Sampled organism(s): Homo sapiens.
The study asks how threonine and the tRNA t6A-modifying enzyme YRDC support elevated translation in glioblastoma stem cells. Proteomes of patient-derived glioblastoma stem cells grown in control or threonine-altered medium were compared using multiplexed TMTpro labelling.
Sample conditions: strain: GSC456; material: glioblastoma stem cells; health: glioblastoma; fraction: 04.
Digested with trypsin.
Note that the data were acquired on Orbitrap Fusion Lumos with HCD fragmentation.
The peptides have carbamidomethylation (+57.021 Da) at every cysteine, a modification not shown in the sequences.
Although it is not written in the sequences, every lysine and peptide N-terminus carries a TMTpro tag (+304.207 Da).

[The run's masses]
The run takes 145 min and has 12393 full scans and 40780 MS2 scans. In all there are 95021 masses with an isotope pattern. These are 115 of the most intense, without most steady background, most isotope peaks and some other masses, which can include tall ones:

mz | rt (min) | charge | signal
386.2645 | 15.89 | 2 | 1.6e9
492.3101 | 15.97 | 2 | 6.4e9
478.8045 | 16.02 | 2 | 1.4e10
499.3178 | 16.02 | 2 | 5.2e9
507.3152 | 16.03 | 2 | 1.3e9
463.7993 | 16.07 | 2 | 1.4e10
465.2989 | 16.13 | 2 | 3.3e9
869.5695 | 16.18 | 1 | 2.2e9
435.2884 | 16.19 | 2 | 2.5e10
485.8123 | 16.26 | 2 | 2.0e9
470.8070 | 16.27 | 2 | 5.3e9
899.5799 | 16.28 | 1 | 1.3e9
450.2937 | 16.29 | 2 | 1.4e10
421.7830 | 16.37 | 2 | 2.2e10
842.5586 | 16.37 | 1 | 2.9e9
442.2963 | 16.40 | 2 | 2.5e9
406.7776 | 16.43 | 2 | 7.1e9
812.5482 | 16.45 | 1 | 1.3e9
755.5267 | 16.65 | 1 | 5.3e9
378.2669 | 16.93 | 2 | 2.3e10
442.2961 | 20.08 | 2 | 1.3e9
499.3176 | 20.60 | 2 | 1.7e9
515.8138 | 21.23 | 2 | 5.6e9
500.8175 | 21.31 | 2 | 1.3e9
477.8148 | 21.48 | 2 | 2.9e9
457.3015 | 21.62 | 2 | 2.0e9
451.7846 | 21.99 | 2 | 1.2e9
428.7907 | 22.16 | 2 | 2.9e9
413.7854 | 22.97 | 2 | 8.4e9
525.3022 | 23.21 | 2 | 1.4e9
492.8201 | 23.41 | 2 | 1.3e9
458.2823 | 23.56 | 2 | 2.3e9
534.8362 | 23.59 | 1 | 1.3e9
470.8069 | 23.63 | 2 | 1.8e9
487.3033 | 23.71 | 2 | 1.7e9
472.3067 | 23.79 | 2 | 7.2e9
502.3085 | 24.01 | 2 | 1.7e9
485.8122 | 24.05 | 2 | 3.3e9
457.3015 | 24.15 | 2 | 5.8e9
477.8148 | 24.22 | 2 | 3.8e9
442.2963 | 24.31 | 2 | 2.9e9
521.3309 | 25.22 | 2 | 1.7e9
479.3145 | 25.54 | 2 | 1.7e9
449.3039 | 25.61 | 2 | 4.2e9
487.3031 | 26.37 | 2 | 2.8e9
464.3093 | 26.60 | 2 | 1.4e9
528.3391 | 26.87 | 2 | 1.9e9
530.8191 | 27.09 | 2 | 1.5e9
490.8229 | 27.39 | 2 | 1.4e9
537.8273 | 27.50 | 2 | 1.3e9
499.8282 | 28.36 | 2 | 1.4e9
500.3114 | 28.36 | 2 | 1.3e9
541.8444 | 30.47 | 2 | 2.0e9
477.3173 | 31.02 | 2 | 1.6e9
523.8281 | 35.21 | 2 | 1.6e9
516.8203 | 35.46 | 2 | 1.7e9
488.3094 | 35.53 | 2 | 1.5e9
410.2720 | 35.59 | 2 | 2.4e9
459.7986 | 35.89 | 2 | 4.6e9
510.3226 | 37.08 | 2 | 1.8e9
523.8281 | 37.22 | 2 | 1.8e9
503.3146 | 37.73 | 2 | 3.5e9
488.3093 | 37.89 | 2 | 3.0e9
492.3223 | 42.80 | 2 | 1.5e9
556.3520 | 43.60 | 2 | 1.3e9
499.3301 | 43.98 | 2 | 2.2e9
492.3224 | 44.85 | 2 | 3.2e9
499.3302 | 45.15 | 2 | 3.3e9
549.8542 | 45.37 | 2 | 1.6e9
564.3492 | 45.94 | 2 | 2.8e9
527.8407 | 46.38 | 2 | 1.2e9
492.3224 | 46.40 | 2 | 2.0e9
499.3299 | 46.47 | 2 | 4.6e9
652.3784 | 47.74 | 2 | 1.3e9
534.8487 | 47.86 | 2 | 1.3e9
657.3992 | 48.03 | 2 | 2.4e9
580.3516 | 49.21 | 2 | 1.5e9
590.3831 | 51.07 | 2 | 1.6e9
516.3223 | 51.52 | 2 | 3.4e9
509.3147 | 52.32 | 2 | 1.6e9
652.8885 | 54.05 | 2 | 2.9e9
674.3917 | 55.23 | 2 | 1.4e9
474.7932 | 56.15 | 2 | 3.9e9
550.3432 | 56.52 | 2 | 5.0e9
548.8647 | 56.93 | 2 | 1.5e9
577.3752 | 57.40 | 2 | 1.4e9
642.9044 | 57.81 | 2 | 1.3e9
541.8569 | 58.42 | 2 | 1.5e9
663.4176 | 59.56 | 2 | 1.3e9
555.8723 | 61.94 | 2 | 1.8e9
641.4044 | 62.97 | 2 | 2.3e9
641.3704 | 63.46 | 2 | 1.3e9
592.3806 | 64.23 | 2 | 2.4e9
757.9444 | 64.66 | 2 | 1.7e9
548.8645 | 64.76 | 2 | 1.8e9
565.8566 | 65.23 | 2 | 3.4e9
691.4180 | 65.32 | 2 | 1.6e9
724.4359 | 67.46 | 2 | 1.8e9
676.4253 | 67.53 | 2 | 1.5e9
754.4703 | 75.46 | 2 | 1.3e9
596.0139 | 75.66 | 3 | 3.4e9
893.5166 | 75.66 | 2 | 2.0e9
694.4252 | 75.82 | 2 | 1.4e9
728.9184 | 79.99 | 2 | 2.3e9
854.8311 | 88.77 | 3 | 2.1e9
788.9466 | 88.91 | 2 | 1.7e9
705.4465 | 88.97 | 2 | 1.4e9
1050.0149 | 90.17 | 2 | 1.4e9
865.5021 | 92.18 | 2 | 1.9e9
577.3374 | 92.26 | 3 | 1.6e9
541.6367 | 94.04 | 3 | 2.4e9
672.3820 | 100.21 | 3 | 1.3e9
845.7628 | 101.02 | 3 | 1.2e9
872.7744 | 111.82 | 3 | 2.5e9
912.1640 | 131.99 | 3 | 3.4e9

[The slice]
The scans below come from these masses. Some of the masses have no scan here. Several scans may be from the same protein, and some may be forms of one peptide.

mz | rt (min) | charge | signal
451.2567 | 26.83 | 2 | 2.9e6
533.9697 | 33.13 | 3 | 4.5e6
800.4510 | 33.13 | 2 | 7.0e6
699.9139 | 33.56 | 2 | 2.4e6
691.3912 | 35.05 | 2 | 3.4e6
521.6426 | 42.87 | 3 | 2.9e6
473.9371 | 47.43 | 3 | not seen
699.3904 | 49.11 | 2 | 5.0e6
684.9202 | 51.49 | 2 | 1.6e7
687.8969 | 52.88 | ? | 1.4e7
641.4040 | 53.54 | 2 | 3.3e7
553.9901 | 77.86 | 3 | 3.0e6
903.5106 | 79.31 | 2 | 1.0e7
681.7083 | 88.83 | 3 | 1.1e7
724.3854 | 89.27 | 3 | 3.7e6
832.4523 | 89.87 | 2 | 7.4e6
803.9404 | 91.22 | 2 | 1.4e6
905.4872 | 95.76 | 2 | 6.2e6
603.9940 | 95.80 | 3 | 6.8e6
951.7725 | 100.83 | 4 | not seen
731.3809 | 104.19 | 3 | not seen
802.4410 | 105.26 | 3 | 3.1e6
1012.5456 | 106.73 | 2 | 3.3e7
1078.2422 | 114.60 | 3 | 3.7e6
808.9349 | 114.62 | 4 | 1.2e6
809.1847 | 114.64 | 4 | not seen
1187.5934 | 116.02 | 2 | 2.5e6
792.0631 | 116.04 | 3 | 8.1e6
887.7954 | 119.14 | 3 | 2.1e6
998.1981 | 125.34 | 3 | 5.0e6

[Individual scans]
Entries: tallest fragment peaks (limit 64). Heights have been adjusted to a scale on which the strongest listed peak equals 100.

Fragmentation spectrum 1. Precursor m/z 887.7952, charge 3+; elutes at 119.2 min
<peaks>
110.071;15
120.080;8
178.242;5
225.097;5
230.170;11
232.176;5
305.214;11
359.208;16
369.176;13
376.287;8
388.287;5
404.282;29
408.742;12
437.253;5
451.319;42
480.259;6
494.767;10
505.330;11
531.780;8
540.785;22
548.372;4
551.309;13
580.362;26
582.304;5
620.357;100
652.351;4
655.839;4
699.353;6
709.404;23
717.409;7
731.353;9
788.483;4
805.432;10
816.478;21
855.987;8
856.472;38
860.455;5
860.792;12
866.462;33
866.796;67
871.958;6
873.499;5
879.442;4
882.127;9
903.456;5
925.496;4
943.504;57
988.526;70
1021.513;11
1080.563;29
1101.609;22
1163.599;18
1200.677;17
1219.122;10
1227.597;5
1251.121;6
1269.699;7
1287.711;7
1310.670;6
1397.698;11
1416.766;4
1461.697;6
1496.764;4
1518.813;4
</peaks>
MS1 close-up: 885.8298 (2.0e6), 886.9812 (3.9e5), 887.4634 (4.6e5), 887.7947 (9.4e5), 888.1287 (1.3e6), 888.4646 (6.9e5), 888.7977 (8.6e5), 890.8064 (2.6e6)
Assigned peaks: y1 at 451.319 | y2 at 580.362 | y3 at 709.404 | y4 at 856.472 | y5 at 943.504 | y6 at 1080.563 | y6 2+ at 540.785 | y7 at 1227.597 | y9 at 1461.697 | y9 2+ at 731.353 | y15 2+ at 1021.513 | b1 at 404.282 | b2 at 505.330 | b3 at 620.357 | b4 at 717.409 | b5 at 816.478 | b6 at 873.499 | b7 at 988.526 | b8 at 1101.609 | b9 at 1200.677 | b10 at 1287.711 | b14 2+ at 903.456 | y5-H2O at 925.496 | y6-H2O 2+ at 531.780 | y7-CH4SO at 1163.599 | y8-CH4SO at 1310.670 | y9-CH4SO at 1397.698 | y9-CH4SO 2+ at 699.353 | y10-CH4SO at 1496.764 | b10-H2O at 1269.699 | b11-H2O at 1416.766 | a1 at 376.287 | a5 at 788.483 | precursor-CH4SO 3+ at 866.462 | precursor-NH3 3+ at 882.127 | internal HS at 225.097 | internal DPVG at 369.176 | immonium H at 110.071 | immonium F at 120.080 | intact tag at 305.214 | precursor-CH4SO 3+ iso1 at 866.796
Best candidate: VTDPVGDIVSFM[Oxidation]HSFEEK
Assignment confidence: very strong, 99%
Other candidates: none
Source protein: FAS-associated factor 2 (FAF2, Q96CS3)

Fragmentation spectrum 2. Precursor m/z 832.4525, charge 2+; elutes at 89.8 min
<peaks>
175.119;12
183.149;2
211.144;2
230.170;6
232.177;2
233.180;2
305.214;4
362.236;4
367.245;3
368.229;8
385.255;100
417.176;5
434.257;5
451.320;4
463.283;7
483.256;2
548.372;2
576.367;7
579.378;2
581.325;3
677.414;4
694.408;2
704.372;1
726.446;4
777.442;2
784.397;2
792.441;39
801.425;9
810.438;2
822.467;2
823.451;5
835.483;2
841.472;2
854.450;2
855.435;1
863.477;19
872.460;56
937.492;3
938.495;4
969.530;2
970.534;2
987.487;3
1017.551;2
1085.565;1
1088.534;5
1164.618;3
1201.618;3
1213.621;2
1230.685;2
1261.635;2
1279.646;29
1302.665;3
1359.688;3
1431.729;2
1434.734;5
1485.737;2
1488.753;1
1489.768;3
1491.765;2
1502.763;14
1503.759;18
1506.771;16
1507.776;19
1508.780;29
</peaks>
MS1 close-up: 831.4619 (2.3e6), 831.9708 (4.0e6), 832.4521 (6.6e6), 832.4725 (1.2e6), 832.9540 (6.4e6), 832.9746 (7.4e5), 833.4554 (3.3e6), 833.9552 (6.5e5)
Assigned peaks: y1 at 175.119 | y3 at 385.255 | y6 at 704.372 | y7 at 801.425 | y8 at 872.460 | y9 at 987.487 | y10 at 1088.534 | y11 at 1201.618 | y12 at 1302.665 | b1 at 362.236 | b2 at 463.283 | b3 at 576.367 | b4 at 677.414 | b5 at 792.441 | b6 at 863.477 | b8 at 1017.551 | b9 at 1164.618 | b10 at 1279.646 | y3-H2O at 367.245 | y3-NH3 at 368.229 | y4-NH3 at 483.256 | y7-NH3 at 784.397 | y8-H2O at 854.450 | y8-NH3 at 855.435 | b10-H2O at 1261.635 | a3 at 548.372 | a6 at 835.483 | precursor-H2O 2+ at 823.451 | internal PL-CO at 183.149 | internal PL at 211.144 | internal PGFD at 417.176 | intact tag at 305.214
Best candidate: GTITDAPGFDPLR
Assignment confidence: very strong, 99%
Other candidates: none
Source protein: Annexin A11 (ANXA11, P50995)
Further peaks fit a co-eluting peptide: EFIQDFQK, 2+, precursor 831.97. Ions: y1 at 451.320 | y2 at 579.378 | b2 at 581.325 | b3 at 694.408 | y3 at 726.446 | b4 at 822.467 | y4 at 841.472 | b5 at 937.492 | y5 at 969.530

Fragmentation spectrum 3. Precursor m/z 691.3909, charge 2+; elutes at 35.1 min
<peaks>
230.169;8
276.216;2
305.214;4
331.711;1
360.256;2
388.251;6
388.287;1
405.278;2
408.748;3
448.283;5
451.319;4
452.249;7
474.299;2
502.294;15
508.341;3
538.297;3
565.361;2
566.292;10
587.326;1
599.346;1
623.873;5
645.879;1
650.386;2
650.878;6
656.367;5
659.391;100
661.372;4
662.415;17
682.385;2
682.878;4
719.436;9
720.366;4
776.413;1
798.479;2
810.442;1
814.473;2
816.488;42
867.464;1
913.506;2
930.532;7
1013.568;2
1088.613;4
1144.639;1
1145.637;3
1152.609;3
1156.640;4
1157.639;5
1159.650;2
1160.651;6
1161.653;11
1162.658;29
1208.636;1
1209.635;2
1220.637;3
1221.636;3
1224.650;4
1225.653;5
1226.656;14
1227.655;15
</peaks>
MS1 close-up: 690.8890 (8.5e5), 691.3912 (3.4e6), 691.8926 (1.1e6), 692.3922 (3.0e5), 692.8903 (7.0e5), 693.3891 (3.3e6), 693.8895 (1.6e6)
Assigned peaks: y1 at 451.319 | y2 at 508.341 | y3 at 565.361 | y4 at 662.415 | y4 2+ at 331.711 | y5 at 719.436 | y6 at 816.488 | y6 2+ at 408.748 | y7 at 930.532 | b1 at 452.249 | b2 at 566.292 | b4 at 720.366 | y7-NH3 at 913.506 | b2-CH4SO at 502.294 | b3-CH4SO at 599.346 | b4-CH4SO at 656.367 | b6-CH4SO at 810.442 | b7-CH4SO at 867.464 | a2 at 538.297 | precursor-CH4SO 2+ at 659.391 | precursor-H2O 2+ at 682.385 | precursor-NH3 2+ at 682.878 | intact tag at 305.214
Best candidate: M[Oxidation]NPGPGGK
Assignment confidence: very strong, 99%
Other candidates: none
Source protein: Reduced folate transporter (SLC19A1, P41440)

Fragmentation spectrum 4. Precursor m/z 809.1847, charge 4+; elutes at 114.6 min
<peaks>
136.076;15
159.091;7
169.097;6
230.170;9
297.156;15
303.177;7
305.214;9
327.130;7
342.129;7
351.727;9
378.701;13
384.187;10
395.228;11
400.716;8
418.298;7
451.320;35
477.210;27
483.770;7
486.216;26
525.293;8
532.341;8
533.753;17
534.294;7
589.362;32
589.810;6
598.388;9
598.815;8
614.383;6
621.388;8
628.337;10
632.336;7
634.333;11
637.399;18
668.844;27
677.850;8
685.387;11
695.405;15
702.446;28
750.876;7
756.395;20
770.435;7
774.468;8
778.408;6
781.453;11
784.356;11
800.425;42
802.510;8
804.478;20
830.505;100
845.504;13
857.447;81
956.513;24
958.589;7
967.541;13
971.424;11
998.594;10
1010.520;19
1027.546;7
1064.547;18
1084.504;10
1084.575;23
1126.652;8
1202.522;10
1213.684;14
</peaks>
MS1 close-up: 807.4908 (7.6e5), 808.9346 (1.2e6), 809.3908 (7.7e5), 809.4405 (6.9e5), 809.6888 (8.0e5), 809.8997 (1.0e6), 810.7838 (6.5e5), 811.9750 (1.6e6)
Assigned peaks: y2 at 303.177 | y5 at 632.336 | y7 at 800.425 | y7 2+ at 400.716 | y8 at 857.447 | y9 at 956.513 | y10 at 1027.546 | y11 at 1084.575 | y20 2+ at 1010.520 | b3 at 532.341 | b4 at 589.362 | b5 at 702.446 | b6 at 830.505 | b8 at 998.594 | b9 at 1126.652 | b10 at 1213.684 | y13-NH3 2+ at 634.333 | a6 at 802.510 | internal PA at 169.097 | internal QPA at 297.156 | internal PED at 342.129 | internal PAQS at 384.187 | internal SPPL at 395.228 | intact tag at 305.214
Best candidate: GLGGLQPAQSPPLSPEDSLGAVGPASLEQR picked at isotope +1
Assignment confidence: strong, 90%
Other candidates: none
Source protein: Reduced folate transporter (SLC19A1, P41440)

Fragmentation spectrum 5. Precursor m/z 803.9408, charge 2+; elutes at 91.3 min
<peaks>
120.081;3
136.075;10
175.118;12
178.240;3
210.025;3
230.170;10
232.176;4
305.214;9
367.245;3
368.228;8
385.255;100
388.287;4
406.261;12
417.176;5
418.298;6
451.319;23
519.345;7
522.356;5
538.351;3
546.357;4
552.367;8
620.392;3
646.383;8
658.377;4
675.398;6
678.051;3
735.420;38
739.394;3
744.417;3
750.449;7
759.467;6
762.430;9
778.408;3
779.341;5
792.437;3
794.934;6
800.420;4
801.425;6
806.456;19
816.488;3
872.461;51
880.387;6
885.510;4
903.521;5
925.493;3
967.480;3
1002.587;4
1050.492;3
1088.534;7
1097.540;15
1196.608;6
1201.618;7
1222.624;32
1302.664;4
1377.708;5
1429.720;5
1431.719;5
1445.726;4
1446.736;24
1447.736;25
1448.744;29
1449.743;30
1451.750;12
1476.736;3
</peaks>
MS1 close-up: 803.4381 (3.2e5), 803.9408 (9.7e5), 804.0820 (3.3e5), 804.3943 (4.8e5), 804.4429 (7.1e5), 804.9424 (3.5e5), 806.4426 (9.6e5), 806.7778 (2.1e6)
Against scan 2, the neutral mass is about 57.02 Da lighter. Shared peaks include that scan's y1, y3, y7, y8, y10 and y11. Moved by the same mass: scan 2's b2 to 406.261 (b1 here), b3 to 519.345 (b2 here), b4 to 620.392 (b3 here), b5 to 735.420 (b4 here), b6 to 806.456 (b5 here).
Assigned peaks: y1 at 175.118 | y3 at 385.255 | y7 at 801.425 | y8 at 872.461 | y10 at 1088.534 | y11 at 1201.618 | b1 at 406.261 | b2 at 519.345 | b3 at 620.392 | b4 at 735.420 | b5 at 806.456 | b9 at 1222.624 | y3-H2O at 367.245 | y3-NH3 at 368.228 | precursor-H2O 2+ at 794.934 | internal PGFD at 417.176 | immonium F at 120.081 | intact tag at 305.214
Best candidate: TITDAPGFDPLR
Assignment confidence: very strong, 99%
Other candidates: none
Source protein: Annexin A11 (ANXA11, P50995)

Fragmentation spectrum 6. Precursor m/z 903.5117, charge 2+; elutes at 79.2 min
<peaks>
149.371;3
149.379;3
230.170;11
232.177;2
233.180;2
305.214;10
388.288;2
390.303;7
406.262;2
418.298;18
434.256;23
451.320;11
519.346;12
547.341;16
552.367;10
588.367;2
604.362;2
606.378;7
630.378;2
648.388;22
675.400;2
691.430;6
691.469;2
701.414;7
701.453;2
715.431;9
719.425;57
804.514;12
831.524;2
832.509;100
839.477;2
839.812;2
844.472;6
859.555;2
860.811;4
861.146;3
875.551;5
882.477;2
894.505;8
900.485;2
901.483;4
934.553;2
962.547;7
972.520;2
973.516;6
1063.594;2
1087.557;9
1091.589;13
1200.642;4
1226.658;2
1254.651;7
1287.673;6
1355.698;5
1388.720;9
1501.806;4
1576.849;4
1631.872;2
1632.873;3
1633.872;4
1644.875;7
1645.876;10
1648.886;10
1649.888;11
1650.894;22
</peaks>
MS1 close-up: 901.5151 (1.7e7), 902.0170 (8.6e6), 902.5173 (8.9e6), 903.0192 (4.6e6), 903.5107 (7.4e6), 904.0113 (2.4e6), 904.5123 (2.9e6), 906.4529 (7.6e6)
Assigned peaks: y1 at 451.320 | y2 at 552.367 | y3 at 715.431 | y4 at 844.472 | y5 at 973.516 | y6 at 1087.557 | y7 at 1200.642 | y8 at 1287.673 | y9 at 1388.720 | b1 at 418.298 | b2 at 519.346 | b3 at 606.378 | b6 at 962.547 | b7 at 1091.589 | b8 at 1254.651 | b9 at 1355.698 | b3-H2O at 588.367 | b4-H2O at 701.453 | a1 at 390.303 | a6 at 934.553 | a7 at 1063.594 | a8 at 1226.658 | precursor-H2O 2+ at 894.505 | intact tag at 305.214
Best candidate: LTSLNEEYTK
Assignment confidence: very strong, 99%
Other candidates: none
Source protein: DNA mismatch repair protein Msh2 (MSH2, P43246)

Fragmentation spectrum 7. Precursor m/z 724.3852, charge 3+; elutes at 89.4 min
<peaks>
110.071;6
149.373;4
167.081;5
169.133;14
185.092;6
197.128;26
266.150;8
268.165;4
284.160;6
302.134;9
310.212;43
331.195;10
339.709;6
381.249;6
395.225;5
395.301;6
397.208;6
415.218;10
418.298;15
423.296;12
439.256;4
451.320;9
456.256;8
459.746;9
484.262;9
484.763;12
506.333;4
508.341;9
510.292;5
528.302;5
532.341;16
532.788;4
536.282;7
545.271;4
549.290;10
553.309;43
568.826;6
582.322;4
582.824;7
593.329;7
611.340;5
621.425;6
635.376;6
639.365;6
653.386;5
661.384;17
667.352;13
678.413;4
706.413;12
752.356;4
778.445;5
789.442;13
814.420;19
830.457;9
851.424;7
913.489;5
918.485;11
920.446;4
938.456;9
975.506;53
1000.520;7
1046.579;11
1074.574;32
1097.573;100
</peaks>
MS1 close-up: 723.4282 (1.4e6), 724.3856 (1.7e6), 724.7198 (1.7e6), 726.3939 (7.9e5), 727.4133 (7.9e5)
Assigned peaks: y4 at 456.256 | y5 at 553.309 | y6 at 667.352 | y7 at 814.420 | y8 at 913.489 | y9 at 1000.520 | y10 at 1097.573 | y10 2+ at 549.290 | b1 at 418.298 | b2 at 532.341 | b3 at 661.384 | b4 at 789.442 | b5 at 918.485 | b6 at 975.506 | b7 at 1074.574 | y5-NH3 at 536.282 | a7 at 1046.579 | internal PS-H2O at 167.081 | internal VP-CO at 169.133 | internal PS at 185.092 | internal VP at 197.128 | internal VPS-H2O at 266.150 | internal VPS at 284.160 | internal PSVFN at 545.271
Best candidate: LNEQEGVPSVFNPPPSR
Assignment confidence: very strong, 99%
Other candidates: none
Source protein: FAS-associated factor 2 (FAF2, Q96CS3)

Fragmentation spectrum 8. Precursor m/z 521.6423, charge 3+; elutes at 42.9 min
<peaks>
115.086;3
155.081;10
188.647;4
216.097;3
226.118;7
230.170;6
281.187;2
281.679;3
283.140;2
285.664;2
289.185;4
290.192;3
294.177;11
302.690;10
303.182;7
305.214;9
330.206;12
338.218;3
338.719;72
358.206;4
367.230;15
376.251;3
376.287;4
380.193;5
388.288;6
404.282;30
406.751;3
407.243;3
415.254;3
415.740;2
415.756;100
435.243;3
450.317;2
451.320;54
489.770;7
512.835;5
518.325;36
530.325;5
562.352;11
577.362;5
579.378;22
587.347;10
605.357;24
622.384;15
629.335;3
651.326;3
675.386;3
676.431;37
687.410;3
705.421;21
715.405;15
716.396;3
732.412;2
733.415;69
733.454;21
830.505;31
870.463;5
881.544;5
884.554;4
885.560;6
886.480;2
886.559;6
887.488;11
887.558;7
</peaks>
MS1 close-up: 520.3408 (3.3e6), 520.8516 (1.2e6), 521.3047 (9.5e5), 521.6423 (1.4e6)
Assigned peaks: y1 at 451.320 | y2 at 579.378 | y2 2+ at 290.192 | y3 at 676.431 | y3 2+ at 338.719 | y4 at 733.454 | y4 2+ at 367.230 | y5 at 830.505 | y5 2+ at 415.756 | b1 at 404.282 | b2 at 518.325 | b3 at 605.357 | b4 at 733.415 | b6 at 887.488 | y2-NH3 at 562.352 | y2-NH3 2+ at 281.679 | y3-NH3 2+ at 330.206 | y5-NH3 2+ at 407.243 | b3-H2O at 587.347 | b4-H2O at 715.405 | b4-NH3 at 716.396 | b6-NH3 at 870.463 | a1 at 376.287 | a3 at 577.362 | a4 at 705.421 | internal PG at 155.081 | internal SQ at 216.097 | internal QP at 226.118 | internal QPG at 283.140 | internal QPGP at 380.193 | intact tag at 305.214
Best candidate: VNSQPGPQK
Assignment confidence: very strong, 99%
Other candidates: none
Source protein: Ubiquitin-associated and SH3 domain-containing protein B (UBASH3B, Q8TF42)

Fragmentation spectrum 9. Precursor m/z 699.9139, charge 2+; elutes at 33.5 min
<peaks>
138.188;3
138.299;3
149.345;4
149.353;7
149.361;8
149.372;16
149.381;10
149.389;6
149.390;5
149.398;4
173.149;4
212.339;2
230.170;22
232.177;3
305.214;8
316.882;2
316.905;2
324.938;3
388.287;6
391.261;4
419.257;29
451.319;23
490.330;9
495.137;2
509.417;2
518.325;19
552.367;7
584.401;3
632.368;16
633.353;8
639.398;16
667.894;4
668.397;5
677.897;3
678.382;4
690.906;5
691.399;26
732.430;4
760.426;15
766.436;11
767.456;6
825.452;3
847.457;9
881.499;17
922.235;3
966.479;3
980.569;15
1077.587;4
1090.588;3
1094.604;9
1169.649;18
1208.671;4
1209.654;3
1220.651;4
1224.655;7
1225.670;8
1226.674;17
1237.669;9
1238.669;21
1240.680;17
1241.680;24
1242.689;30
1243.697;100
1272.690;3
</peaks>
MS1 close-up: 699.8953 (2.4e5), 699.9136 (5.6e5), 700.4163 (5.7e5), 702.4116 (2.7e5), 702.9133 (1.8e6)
Assigned peaks: y1 at 451.319 | y2 at 552.367 | y3 at 639.398 | y4 at 767.456 | y5 at 881.499 | y6 at 980.569 | b1 at 419.257 | b2 at 518.325 | b3 at 632.368 | b4 at 760.426 | b5 at 847.457 | a1 at 391.261 | a2 at 490.330 | a4 at 732.430 | precursor-H2O 2+ at 690.906 | precursor-NH3 2+ at 691.399 | intact tag at 305.214
Best candidate: NVNQSTK
Assignment confidence: very strong, 99%
Other candidates: none
Source protein: ORC ubiquitin ligase 1 (OBI1, Q5W0B1)

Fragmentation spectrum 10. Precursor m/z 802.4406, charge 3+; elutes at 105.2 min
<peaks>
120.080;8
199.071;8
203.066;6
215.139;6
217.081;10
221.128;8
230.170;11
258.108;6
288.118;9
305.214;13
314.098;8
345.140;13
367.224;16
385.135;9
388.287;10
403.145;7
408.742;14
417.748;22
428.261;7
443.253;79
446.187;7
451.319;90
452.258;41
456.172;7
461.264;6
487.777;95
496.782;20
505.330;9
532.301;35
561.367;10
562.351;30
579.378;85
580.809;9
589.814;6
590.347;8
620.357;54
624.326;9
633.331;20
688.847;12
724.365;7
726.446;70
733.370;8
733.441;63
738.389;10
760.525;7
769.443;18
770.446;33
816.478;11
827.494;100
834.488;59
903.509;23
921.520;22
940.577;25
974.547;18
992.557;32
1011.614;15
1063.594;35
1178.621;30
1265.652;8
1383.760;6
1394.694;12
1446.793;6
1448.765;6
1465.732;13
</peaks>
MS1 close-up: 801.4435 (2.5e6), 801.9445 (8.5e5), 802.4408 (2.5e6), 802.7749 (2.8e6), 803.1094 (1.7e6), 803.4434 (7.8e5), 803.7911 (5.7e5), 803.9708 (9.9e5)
Assigned peaks: y1 at 451.319 | y2 at 579.378 | y3 at 726.446 | y4 at 827.494 | y5 at 940.577 | y6 at 1011.614 | b2 at 505.330 | b3 at 620.357 | b4 at 733.441 | b5 at 834.488 | b6 at 921.520 | b7 at 992.557 | b8 at 1063.594 | b9 at 1178.621 | b10 at 1265.652 | b11 at 1394.694 | b12 at 1465.732 | y2-H2O at 561.367 | y2-NH3 at 562.351 | b5-H2O at 816.478 | b6-H2O at 903.509 | b7-H2O at 974.547 | internal SE-H2O at 199.071 | internal DS at 203.066 | internal IT at 215.139 | internal SE at 217.081 | internal AAD at 258.108 | internal SEA at 288.118 | internal SAAD at 345.140 | internal ADSE at 403.145 | internal IDIT at 443.253 | immonium F at 120.080 | intact tag at 305.214
Best candidate: SIDITSAADSEAITFQK
Assignment confidence: very strong, 99%
Other candidates: none
Source protein: Calpain-2 catalytic subunit (CAPN2, P17655)

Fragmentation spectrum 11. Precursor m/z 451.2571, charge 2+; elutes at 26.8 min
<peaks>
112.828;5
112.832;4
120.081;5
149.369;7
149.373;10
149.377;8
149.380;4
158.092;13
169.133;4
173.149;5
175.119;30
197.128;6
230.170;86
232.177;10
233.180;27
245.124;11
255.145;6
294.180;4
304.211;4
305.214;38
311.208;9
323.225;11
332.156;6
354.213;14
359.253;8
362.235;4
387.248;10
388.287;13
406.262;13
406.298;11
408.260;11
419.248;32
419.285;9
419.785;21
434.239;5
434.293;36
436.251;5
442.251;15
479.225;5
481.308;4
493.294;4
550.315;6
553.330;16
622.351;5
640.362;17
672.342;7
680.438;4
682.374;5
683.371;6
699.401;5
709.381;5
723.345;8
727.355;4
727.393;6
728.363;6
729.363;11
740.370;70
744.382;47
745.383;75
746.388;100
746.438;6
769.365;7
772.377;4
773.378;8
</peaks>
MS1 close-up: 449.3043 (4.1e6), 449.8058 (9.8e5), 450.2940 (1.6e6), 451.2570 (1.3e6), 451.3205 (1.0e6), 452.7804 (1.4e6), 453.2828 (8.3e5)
Assigned peaks: none made
Best candidate: none found

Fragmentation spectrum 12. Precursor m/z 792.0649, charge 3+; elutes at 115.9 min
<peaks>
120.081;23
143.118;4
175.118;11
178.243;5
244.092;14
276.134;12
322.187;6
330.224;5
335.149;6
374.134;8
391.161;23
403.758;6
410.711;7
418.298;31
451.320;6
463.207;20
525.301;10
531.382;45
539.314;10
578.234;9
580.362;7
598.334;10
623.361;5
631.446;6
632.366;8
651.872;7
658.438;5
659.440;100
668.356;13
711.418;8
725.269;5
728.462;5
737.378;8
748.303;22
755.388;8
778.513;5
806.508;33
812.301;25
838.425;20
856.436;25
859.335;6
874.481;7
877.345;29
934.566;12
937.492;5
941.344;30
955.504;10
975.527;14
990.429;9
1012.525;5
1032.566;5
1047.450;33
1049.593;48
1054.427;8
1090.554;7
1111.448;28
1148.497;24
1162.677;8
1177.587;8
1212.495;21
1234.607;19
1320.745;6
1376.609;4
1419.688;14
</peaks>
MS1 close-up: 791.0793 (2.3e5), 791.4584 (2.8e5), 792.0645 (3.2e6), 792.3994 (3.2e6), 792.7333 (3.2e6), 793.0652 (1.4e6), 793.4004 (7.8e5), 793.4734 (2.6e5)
Assigned peaks: y1 at 175.118 | y2 at 335.149 | y3 at 463.207 | y4 at 578.234 | y5 at 725.269 | y6 at 812.301 | y7 at 941.344 | y8 at 1054.427 | y9 at 1111.448 | y10 at 1212.495 | b1 at 418.298 | b2 at 531.382 | b3 at 659.440 | b4 at 806.508 | b5 at 934.566 | b6 at 1049.593 | b7 at 1162.677 | b9 at 1320.745 | y6-CH4SO at 748.303 | y7-CH4SO at 877.345 | y8-CH4SO at 990.429 | y9-CH4SO at 1047.450 | y10-CH4SO at 1148.497 | y12-CH4SO at 1376.609 | b6-NH3 at 1032.566 | a3 at 631.446 | a4 at 778.513 | internal QD at 244.092 | internal QF at 276.134 | internal FQD at 391.161 | immonium F at 120.081
Best candidate: LLQFQDLTGIESM[Oxidation]DQCR
Assignment confidence: very strong, 99%
Other candidates: none
Source protein: FAS-associated factor 2 (FAF2, Q96CS3)

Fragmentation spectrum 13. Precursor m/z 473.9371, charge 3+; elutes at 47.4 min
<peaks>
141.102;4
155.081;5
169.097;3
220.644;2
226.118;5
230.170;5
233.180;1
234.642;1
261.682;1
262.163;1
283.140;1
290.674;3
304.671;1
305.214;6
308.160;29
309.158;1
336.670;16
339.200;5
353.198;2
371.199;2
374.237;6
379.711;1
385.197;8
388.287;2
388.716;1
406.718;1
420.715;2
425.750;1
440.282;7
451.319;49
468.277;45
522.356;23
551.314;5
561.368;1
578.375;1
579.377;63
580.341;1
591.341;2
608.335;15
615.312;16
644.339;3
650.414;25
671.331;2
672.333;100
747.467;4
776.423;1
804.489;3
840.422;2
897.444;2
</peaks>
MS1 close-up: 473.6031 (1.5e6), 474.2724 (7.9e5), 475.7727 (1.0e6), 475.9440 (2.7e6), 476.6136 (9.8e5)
Assigned peaks: y1 at 451.319 | y2 at 522.356 | y2 2+ at 261.682 | y3 at 579.377 | y4 at 650.414 | y5 at 747.467 | y5 2+ at 374.237 | y6 at 804.489 | b1 at 468.277 | b2 at 615.312 | b3 at 672.333 | b5 at 840.422 | b6 at 897.444 | y3-H2O at 561.368 | b2-CH4SO at 551.314 | b3-CH4SO at 608.335 | b5-CH4SO at 776.423 | a1 at 440.282 | a3 at 644.339 | internal PA-CO at 141.102 | internal GP at 155.081 | internal PA at 169.097 | internal GPA at 226.118 | internal GPAG at 283.140 | intact tag at 305.214
Best candidate: YM[Oxidation]GPAGAK picked at isotope +1
Assignment confidence: very strong, 99%
Other candidates: none
Source protein: DNA mismatch repair protein Msh2 (MSH2, P43246)

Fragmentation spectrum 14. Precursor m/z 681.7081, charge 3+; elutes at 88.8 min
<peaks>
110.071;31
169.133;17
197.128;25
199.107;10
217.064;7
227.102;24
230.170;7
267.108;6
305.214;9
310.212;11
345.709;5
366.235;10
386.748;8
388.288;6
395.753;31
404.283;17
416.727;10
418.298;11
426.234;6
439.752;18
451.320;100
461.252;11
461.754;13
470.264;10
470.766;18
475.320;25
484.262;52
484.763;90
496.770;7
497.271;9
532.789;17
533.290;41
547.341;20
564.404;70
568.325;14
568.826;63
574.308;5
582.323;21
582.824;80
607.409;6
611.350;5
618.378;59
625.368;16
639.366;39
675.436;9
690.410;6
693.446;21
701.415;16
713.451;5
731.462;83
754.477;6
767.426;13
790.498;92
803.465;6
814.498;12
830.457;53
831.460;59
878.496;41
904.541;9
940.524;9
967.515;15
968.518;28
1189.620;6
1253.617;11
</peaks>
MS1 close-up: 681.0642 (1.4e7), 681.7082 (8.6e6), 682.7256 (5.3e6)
Assigned peaks: y1 at 451.320 | y2 at 564.404 | y3 at 693.446 | y4 at 790.498 | y4 2+ at 395.753 | y5 at 904.541 | b1 at 418.298 | b2 at 547.341 | b3 at 618.378 | b4 at 731.462 | b5 at 878.496 | b8 at 1253.617 | y3-H2O at 675.436 | y4-H2O 2+ at 386.748 | y7-H2O 2+ at 574.308 | b4-H2O at 713.451 | b5-CH4SO at 814.498 | b8-CH4SO at 1189.620 | intact tag at 305.214
Best candidate: LEALM[Oxidation]CTNPEIK
Assignment confidence: very strong, 99%
Other candidates: none
Source protein: Constitutive coactivator of peroxisome proliferator-activated receptor gamma (FAM120B, Q96EK7)

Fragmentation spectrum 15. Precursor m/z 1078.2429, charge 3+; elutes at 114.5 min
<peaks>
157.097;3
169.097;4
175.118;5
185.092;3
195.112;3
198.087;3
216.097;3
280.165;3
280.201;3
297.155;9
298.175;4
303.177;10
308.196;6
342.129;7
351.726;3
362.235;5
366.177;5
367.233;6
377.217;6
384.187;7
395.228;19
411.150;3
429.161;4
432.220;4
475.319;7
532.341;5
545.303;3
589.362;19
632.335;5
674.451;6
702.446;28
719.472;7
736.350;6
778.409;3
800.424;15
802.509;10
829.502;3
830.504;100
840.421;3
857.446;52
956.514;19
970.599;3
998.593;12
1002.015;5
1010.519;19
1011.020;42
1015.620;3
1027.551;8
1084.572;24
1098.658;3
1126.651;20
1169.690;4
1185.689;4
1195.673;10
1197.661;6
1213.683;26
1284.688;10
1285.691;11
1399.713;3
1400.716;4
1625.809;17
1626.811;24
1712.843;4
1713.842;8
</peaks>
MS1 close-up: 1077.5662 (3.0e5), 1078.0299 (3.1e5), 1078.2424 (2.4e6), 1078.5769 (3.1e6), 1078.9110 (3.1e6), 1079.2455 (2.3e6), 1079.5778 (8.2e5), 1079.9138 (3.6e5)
Assigned peaks: y1 at 175.118 | y2 at 303.177 | y3 at 432.220 | y4 at 545.303 | y5 at 632.335 | y7 at 800.424 | y8 at 857.446 | y9 at 956.514 | y10 at 1027.551 | y11 at 1084.572 | y12 at 1197.661 | y13 at 1284.688 | y14 at 1399.713 | y16 at 1625.809 | y17 at 1712.843 | y20 2+ at 1010.519 | b1 at 362.235 | b2 at 475.319 | b3 at 532.341 | b4 at 589.362 | b5 at 702.446 | b6 at 830.504 | b8 at 998.593 | b9 at 1126.651 | b10 at 1213.683 | y8-NH3 at 840.421 | b10-H2O at 1195.673 | a5 at 674.451 | a6 at 802.509 | a8 at 970.599 | a9 at 1098.658 | a10 at 1185.689 | internal VG at 157.097 | internal PA at 169.097 | internal SP at 185.092 | internal PP at 195.112 | internal QS-H2O at 198.087 | internal QS at 216.097 | internal PLS-H2O at 280.165 | internal QPA at 297.155 | internal PLS at 298.175 | internal PPL at 308.196 | internal PED at 342.129 | internal PAQS at 384.187 | internal SPPL at 395.228 | internal SPED at 429.161 | y20 2+ iso1 at 1011.020 | y13 iso1 at 1285.691 | y14 iso1 at 1400.716 | y16 iso1 at 1626.811
Best candidate: GLGGLQPAQSPPLSPEDSLGAVGPASLEQR
Assignment confidence: very strong, 99%
Other candidates: none
Source protein: Reduced folate transporter (SLC19A1, P41440)

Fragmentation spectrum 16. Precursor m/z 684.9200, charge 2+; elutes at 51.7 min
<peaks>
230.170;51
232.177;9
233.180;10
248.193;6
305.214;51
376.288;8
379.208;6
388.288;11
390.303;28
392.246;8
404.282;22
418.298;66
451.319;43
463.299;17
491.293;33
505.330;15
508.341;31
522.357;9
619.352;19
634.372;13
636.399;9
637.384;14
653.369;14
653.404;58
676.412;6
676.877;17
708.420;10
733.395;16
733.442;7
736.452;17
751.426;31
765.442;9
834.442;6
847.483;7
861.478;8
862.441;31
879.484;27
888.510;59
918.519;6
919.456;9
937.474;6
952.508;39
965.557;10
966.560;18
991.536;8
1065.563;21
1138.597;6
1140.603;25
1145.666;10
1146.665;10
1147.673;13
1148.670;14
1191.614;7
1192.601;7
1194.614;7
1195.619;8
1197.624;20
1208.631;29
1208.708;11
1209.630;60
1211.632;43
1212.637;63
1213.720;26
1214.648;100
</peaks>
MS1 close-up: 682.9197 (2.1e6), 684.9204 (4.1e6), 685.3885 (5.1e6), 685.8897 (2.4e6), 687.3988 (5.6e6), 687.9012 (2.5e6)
Assigned peaks: y1 at 451.319 | y2 at 522.357 | y3 at 636.399 | y4 at 765.442 | y6 at 965.557 | b1 at 404.282 | b2 at 505.330 | b4 at 733.442 | b5 at 847.483 | b6 at 918.519 | a1 at 376.288 | precursor-NH3 2+ at 676.412 | intact tag at 305.214
Best candidate: VTVENAK
Assignment confidence: strong, 90%
Other candidates: none
Source protein: Cell cycle checkpoint protein RAD1 (RAD1, O60671)

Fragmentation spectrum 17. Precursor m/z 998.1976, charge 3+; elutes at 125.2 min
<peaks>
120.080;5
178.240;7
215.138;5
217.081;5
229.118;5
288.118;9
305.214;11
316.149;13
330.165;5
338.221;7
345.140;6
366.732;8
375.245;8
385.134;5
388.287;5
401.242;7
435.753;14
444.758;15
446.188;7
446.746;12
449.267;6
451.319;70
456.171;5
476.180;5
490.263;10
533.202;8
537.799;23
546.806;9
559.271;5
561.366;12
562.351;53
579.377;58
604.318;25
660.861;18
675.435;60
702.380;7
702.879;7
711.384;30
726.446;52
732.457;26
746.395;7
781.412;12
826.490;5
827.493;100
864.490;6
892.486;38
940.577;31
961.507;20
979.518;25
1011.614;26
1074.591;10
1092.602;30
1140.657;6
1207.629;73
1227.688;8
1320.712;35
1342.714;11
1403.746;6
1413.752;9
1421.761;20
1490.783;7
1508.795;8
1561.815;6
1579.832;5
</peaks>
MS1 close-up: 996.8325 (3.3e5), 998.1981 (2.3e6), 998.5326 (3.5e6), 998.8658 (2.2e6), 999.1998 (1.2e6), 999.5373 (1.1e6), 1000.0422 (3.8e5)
Against scan 10, the neutral mass is about 587.27 Da heavier. Shared peaks include scan 10's y1, y2, y3, y4, y5 and y6. Shifted by that mass: that scan's b2 to 1092.602 (b8 here), b3 to 1207.629 (b9 here), b4 to 1320.712 (b10 here), b5 to 1421.761 (b11 here), b6 to 1508.795 (b12 here).
Assigned peaks: y1 at 451.319 | y2 at 579.377 | y3 at 726.446 | y4 at 827.493 | y5 at 940.577 | y6 at 1011.614 | y7 at 1140.657 | y8 at 1227.688 | y9 at 1342.714 | y10 at 1413.752 | b2 at 449.267 | b3 at 562.351 | b4 at 675.435 | b5 at 732.457 | b6 at 892.486 | b7 at 979.518 | b8 at 1092.602 | b9 at 1207.629 | b10 at 1320.712 | b11 at 1421.761 | b12 at 1508.795 | b13 at 1579.832 | y2-H2O at 561.366 | b7-H2O at 961.507 | b8-H2O at 1074.591 | b11-H2O at 1403.746 | b12-H2O at 1490.783 | b13-H2O at 1561.815 | a6 at 864.490 | internal IT at 215.138 | internal SE at 217.081 | internal ID at 229.118 | internal SEA at 288.118 | internal SID at 316.149 | internal DIT at 330.165 | internal SAAD at 345.140 | internal CSID at 476.180 | internal ITFQ at 490.263 | immonium F at 120.080 | intact tag at 305.214
Best candidate: GSLLGCSIDITSAADSEAITFQK
Assignment confidence: very strong, 99%
Other candidates: none
Source protein: Calpain-2 catalytic subunit (CAPN2, P17655)

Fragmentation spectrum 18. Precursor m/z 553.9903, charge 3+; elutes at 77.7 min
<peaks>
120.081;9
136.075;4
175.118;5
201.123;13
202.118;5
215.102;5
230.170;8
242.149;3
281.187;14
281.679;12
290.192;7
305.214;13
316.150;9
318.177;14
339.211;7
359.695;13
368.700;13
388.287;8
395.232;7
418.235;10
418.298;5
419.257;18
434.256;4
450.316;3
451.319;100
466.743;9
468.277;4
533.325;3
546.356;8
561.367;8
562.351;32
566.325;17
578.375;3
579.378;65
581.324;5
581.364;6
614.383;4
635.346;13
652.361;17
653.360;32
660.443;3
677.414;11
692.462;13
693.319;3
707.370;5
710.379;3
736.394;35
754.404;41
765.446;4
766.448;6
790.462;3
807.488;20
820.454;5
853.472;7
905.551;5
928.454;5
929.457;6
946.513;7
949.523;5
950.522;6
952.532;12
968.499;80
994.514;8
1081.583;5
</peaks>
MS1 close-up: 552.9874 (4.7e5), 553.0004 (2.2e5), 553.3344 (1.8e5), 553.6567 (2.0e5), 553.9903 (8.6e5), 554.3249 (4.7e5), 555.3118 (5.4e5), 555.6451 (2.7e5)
Assigned peaks: y1 at 451.319 | y2 at 579.378 | y2 2+ at 290.192 | y3 at 692.462 | y4 at 807.488 | b1 at 419.257 | b2 at 566.325 | b3 at 653.360 | b4 at 754.404 | b5 at 853.472 | b6 at 968.499 | b7 at 1081.583 | y2-H2O at 561.367 | y2-NH3 at 562.351 | y2-NH3 2+ at 281.679 | y4-NH3 at 790.462 | b3-H2O at 635.346 | b4-H2O at 736.394 | internal TV at 201.123 | internal VD at 215.102 | internal IQ at 242.149 | internal TVD at 316.150 | immonium F at 120.081 | intact tag at 305.214
Best candidate: NFSTVDIQK
Assignment confidence: very strong, 99%
Other candidates: none
Source protein: DNA mismatch repair protein Msh2 (MSH2, P43246)

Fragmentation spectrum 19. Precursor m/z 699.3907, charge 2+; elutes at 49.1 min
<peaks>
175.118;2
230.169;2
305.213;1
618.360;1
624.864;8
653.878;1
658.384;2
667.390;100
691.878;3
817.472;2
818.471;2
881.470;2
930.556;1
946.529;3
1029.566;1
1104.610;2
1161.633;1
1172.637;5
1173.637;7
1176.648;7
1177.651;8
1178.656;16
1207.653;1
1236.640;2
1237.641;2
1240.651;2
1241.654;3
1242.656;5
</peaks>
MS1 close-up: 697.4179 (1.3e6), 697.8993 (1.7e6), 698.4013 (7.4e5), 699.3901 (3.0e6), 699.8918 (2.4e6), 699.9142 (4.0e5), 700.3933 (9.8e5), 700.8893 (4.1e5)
Assigned peaks: y1 at 175.118 | y8 at 818.471 | y9 at 946.529 | b5 at 881.470 | b5-CH4SO at 817.472 | b6-CH4SO at 930.556 | precursor-CH4SO 2+ at 667.390 | intact tag at 305.213
Best candidate: M[Oxidation]QSTLISAAR
Assignment confidence: strong, 90%
Other candidates: none
Source protein: DNA mismatch repair protein Msh2 (MSH2, P43246)

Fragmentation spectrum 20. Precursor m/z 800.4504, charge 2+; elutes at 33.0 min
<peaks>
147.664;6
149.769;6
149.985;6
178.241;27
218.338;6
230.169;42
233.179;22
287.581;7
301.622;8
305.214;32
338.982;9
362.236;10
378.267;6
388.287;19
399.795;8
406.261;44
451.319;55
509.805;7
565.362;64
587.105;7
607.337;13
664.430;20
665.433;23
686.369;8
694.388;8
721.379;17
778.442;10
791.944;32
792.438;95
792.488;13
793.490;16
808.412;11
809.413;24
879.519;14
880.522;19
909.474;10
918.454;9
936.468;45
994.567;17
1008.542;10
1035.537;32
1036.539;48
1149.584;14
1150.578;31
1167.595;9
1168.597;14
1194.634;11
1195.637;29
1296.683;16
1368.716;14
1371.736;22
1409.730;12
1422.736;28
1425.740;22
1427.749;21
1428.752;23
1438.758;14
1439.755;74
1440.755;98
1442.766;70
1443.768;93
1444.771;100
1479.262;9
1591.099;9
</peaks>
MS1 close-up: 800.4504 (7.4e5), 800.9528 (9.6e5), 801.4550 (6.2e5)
Assigned peaks: y1 at 451.319 | y2 at 565.362 | y3 at 664.430 | y4 at 792.488 | y5 at 879.519 | y8 at 1194.634 | b1 at 406.261 | b3 at 607.337 | b4 at 721.379 | b5 at 808.412 | b6 at 936.468 | b7 at 1035.537 | b8 at 1149.584 | b6-H2O at 918.454 | a1 at 378.267 | intact tag at 305.214
Best candidate: TSNNSQVNK
Assignment confidence: very strong, 99%
Other candidates: none
Source protein: Serine incorporator 1 (SERINC1, Q9NRX5)

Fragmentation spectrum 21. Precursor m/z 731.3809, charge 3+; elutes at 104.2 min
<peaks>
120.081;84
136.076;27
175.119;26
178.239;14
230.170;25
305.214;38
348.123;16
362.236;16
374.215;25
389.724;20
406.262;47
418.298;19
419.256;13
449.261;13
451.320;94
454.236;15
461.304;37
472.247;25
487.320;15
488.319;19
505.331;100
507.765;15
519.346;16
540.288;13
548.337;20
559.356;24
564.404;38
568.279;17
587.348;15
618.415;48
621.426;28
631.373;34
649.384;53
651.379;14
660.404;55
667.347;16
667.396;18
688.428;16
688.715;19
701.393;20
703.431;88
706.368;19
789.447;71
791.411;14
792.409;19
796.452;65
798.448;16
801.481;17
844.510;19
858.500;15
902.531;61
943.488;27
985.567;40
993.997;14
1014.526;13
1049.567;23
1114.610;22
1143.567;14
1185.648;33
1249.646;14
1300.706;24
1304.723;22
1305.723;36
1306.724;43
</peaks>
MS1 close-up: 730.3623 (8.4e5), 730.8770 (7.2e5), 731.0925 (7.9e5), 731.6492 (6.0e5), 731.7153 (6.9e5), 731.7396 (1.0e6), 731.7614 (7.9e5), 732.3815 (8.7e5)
Assigned peaks: y1 at 175.119 | y4 at 488.319 | y5 at 559.356 | y6 at 660.404 | y7 at 789.447 | y8 at 902.531 | y9 at 1049.567 | y11 at 1249.646 | b1 at 362.236 | b2 at 461.304 | b3 at 548.337 | b4 at 649.384 | b5 at 796.452 | b6 at 943.488 | b7 at 1014.526 | b8 at 1143.567 | y9-CH4SO at 985.567 | y10-CH4SO at 1114.610 | y11-CH4SO at 1185.648 | b4-H2O at 631.373 | internal M[Oxidation]AE at 348.123 | immonium F at 120.081 | intact tag at 305.214
Best candidate: GVSTFM[Oxidation]AEM[Oxidation]LETASILR
Assignment confidence: very strong, 99%
Other candidates: none
Source protein: DNA mismatch repair protein Msh2 (MSH2, P43246)
Further peaks fit a co-eluting peptide: GPQITGPSLEGDLGLK, 3+, precursor 730.76. Ions: y1 at 451.320 | y2 at 564.404 | b3 at 587.348 | y3 at 621.426 | b5 at 801.481 | b6 at 858.500

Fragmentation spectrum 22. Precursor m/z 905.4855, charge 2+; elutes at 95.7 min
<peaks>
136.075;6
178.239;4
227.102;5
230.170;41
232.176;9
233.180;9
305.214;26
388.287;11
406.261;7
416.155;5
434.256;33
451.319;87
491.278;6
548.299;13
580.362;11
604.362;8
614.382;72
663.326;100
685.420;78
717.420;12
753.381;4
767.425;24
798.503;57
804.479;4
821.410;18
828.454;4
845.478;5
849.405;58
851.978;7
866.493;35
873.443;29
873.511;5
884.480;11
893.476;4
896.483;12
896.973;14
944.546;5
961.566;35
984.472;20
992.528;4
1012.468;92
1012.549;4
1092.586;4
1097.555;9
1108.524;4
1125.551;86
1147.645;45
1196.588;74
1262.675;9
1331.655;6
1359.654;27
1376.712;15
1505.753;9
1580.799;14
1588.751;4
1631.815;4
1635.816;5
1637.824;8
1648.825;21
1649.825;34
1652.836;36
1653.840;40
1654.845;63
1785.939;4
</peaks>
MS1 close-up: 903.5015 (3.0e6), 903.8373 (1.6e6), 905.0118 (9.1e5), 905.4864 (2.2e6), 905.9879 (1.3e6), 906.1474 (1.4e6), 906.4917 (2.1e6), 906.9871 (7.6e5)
Assigned peaks: y1 at 451.319 | y2 at 614.382 | y3 at 685.420 | y4 at 798.503 | y5 at 961.566 | y6 at 1147.645 | y7 at 1262.675 | y8 at 1376.712 | b1 at 434.256 | b2 at 548.299 | b3 at 663.326 | b4 at 849.405 | b5 at 1012.468 | b6 at 1125.551 | b7 at 1196.588 | b8 at 1359.654 | y5-NH3 at 944.546 | b6-NH3 at 1108.524 | a1 at 406.261 | a4 at 821.410 | a5 at 984.472 | a6 at 1097.555 | a8 at 1331.655 | precursor-H2O 2+ at 896.483 | precursor-NH3 2+ at 896.973 | internal NDW at 416.155 | immonium Y at 136.075 | intact tag at 305.214
Best candidate: ENDWYLAYK
Assignment confidence: very strong, 99%
Other candidates: none
Source protein: DNA mismatch repair protein Msh2 (MSH2, P43246)

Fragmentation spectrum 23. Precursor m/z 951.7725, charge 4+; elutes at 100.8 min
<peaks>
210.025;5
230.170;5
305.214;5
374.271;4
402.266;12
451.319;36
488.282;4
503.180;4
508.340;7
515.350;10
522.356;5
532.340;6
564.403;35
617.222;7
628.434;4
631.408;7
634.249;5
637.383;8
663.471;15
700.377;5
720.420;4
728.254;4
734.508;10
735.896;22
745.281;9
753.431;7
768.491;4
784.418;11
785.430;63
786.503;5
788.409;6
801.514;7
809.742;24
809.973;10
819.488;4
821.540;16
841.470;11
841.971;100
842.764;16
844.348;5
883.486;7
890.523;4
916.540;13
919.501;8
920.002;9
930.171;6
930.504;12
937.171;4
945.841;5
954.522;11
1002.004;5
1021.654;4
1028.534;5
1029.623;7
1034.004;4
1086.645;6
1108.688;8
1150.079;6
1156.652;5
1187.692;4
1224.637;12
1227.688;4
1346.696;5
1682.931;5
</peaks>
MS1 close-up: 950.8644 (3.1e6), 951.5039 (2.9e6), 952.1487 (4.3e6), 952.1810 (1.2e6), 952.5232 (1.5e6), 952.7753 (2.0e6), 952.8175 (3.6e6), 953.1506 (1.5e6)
Assigned peaks: y1 at 451.319 | y2 at 564.403 | y3 at 663.471 | y4 at 734.508 | y5 at 821.540 | y7 at 1021.654 | y8 at 1108.688 | b7 2+ at 700.377 | b8 2+ at 735.896 | b9 2+ at 785.430 | b10 at 1682.931 | b10 2+ at 841.971 | b13 2+ at 1028.534 | b15 2+ at 1150.079 | y5-H2O 2+ at 402.266 | internal PEM[Oxidation]E at 503.180 | internal PEM[Oxidation]EN at 617.222 | internal PEM[Oxidation]ENQ at 745.281 | intact tag at 305.214
Best candidate: KGEQM[Oxidation]NSAVLPEM[Oxidation]ENQVAVSSLSAVIK
Assignment confidence: very strong, 99%
Other candidates: none
Source protein: DNA mismatch repair protein Msh2 (MSH2, P43246)

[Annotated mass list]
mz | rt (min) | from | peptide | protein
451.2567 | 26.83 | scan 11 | unknown | -
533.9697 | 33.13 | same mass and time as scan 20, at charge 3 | TSNNSQVNK | SERINC1
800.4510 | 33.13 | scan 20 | TSNNSQVNK | SERINC1
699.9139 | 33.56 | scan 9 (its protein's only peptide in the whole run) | NVNQSTK | OBI1 (rests on one peptide)
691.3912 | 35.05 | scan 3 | M[Oxidation]NPGPGGK | SLC19A1
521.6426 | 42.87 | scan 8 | VNSQPGPQK | UBASH3B
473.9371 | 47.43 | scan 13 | YM[Oxidation]GPAGAK picked at isotope +1 | MSH2
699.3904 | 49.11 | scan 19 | M[Oxidation]QSTLISAAR | MSH2
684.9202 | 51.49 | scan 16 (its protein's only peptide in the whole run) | VTVENAK | RAD1 (rests on one peptide)
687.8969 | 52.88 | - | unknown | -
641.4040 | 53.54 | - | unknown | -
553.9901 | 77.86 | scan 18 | NFSTVDIQK | MSH2
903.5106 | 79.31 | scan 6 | LTSLNEEYTK | MSH2
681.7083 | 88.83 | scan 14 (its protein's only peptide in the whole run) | LEALM[Oxidation]CTNPEIK | FAM120B (rests on one peptide)
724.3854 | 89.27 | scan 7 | LNEQEGVPSVFNPPPSR | FAF2
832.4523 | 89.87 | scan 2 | GTITDAPGFDPLR | ANXA11
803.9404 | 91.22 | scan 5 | TITDAPGFDPLR | ANXA11
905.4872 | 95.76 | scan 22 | ENDWYLAYK | MSH2
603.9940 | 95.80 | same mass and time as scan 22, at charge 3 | ENDWYLAYK | MSH2
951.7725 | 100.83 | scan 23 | KGEQM[Oxidation]NSAVLPEM[Oxidation]ENQVAVSSLSAVIK | MSH2
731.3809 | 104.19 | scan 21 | GVSTFM[Oxidation]AEM[Oxidation]LETASILR | MSH2
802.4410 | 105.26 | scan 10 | SIDITSAADSEAITFQK | CAPN2
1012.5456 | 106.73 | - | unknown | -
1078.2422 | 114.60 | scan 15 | GLGGLQPAQSPPLSPEDSLGAVGPASLEQR | SLC19A1
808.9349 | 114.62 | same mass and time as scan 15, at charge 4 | GLGGLQPAQSPPLSPEDSLGAVGPASLEQR | SLC19A1
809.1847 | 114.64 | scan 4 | GLGGLQPAQSPPLSPEDSLGAVGPASLEQR picked at isotope +1 | SLC19A1
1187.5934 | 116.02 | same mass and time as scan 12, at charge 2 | LLQFQDLTGIESM[Oxidation]DQCR | FAF2
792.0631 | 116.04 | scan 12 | LLQFQDLTGIESM[Oxidation]DQCR | FAF2
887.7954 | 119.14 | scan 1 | VTDPVGDIVSFM[Oxidation]HSFEEK | FAF2
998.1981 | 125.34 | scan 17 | GSLLGCSIDITSAADSEAITFQK | CAPN2

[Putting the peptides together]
- Scans 1, 7 and 12: 3 peptides of FAS-associated factor 2 (FAF2, Q96CS3). These scans cover residues 17-33, 51-67 and 129-146 of its 445 residues.
- Scans 2 and 5: 2 peptides of Annexin A11 (ANXA11, P50995). These scans cover residues 192-204 of its 505 residues.
- Scans 3, 4 and 15: 2 peptides of Reduced folate transporter (SLC19A1, P41440). These scans cover residues 230-237 and 490-519 of its 591 residues.
- Scans 6, 13, 18, 19, 21, 22 and 23: 7 peptides of DNA mismatch repair protein Msh2 (MSH2, P43246). These scans cover residues 66-73, 114-122, 249-275, 492-501, 538-546, 556-565 and 721-737 of its 934 residues.
- Scans 10 and 17: 2 peptides of Calpain-2 catalytic subunit (CAPN2, P17655). These scans cover residues 235-257 of its 700 residues.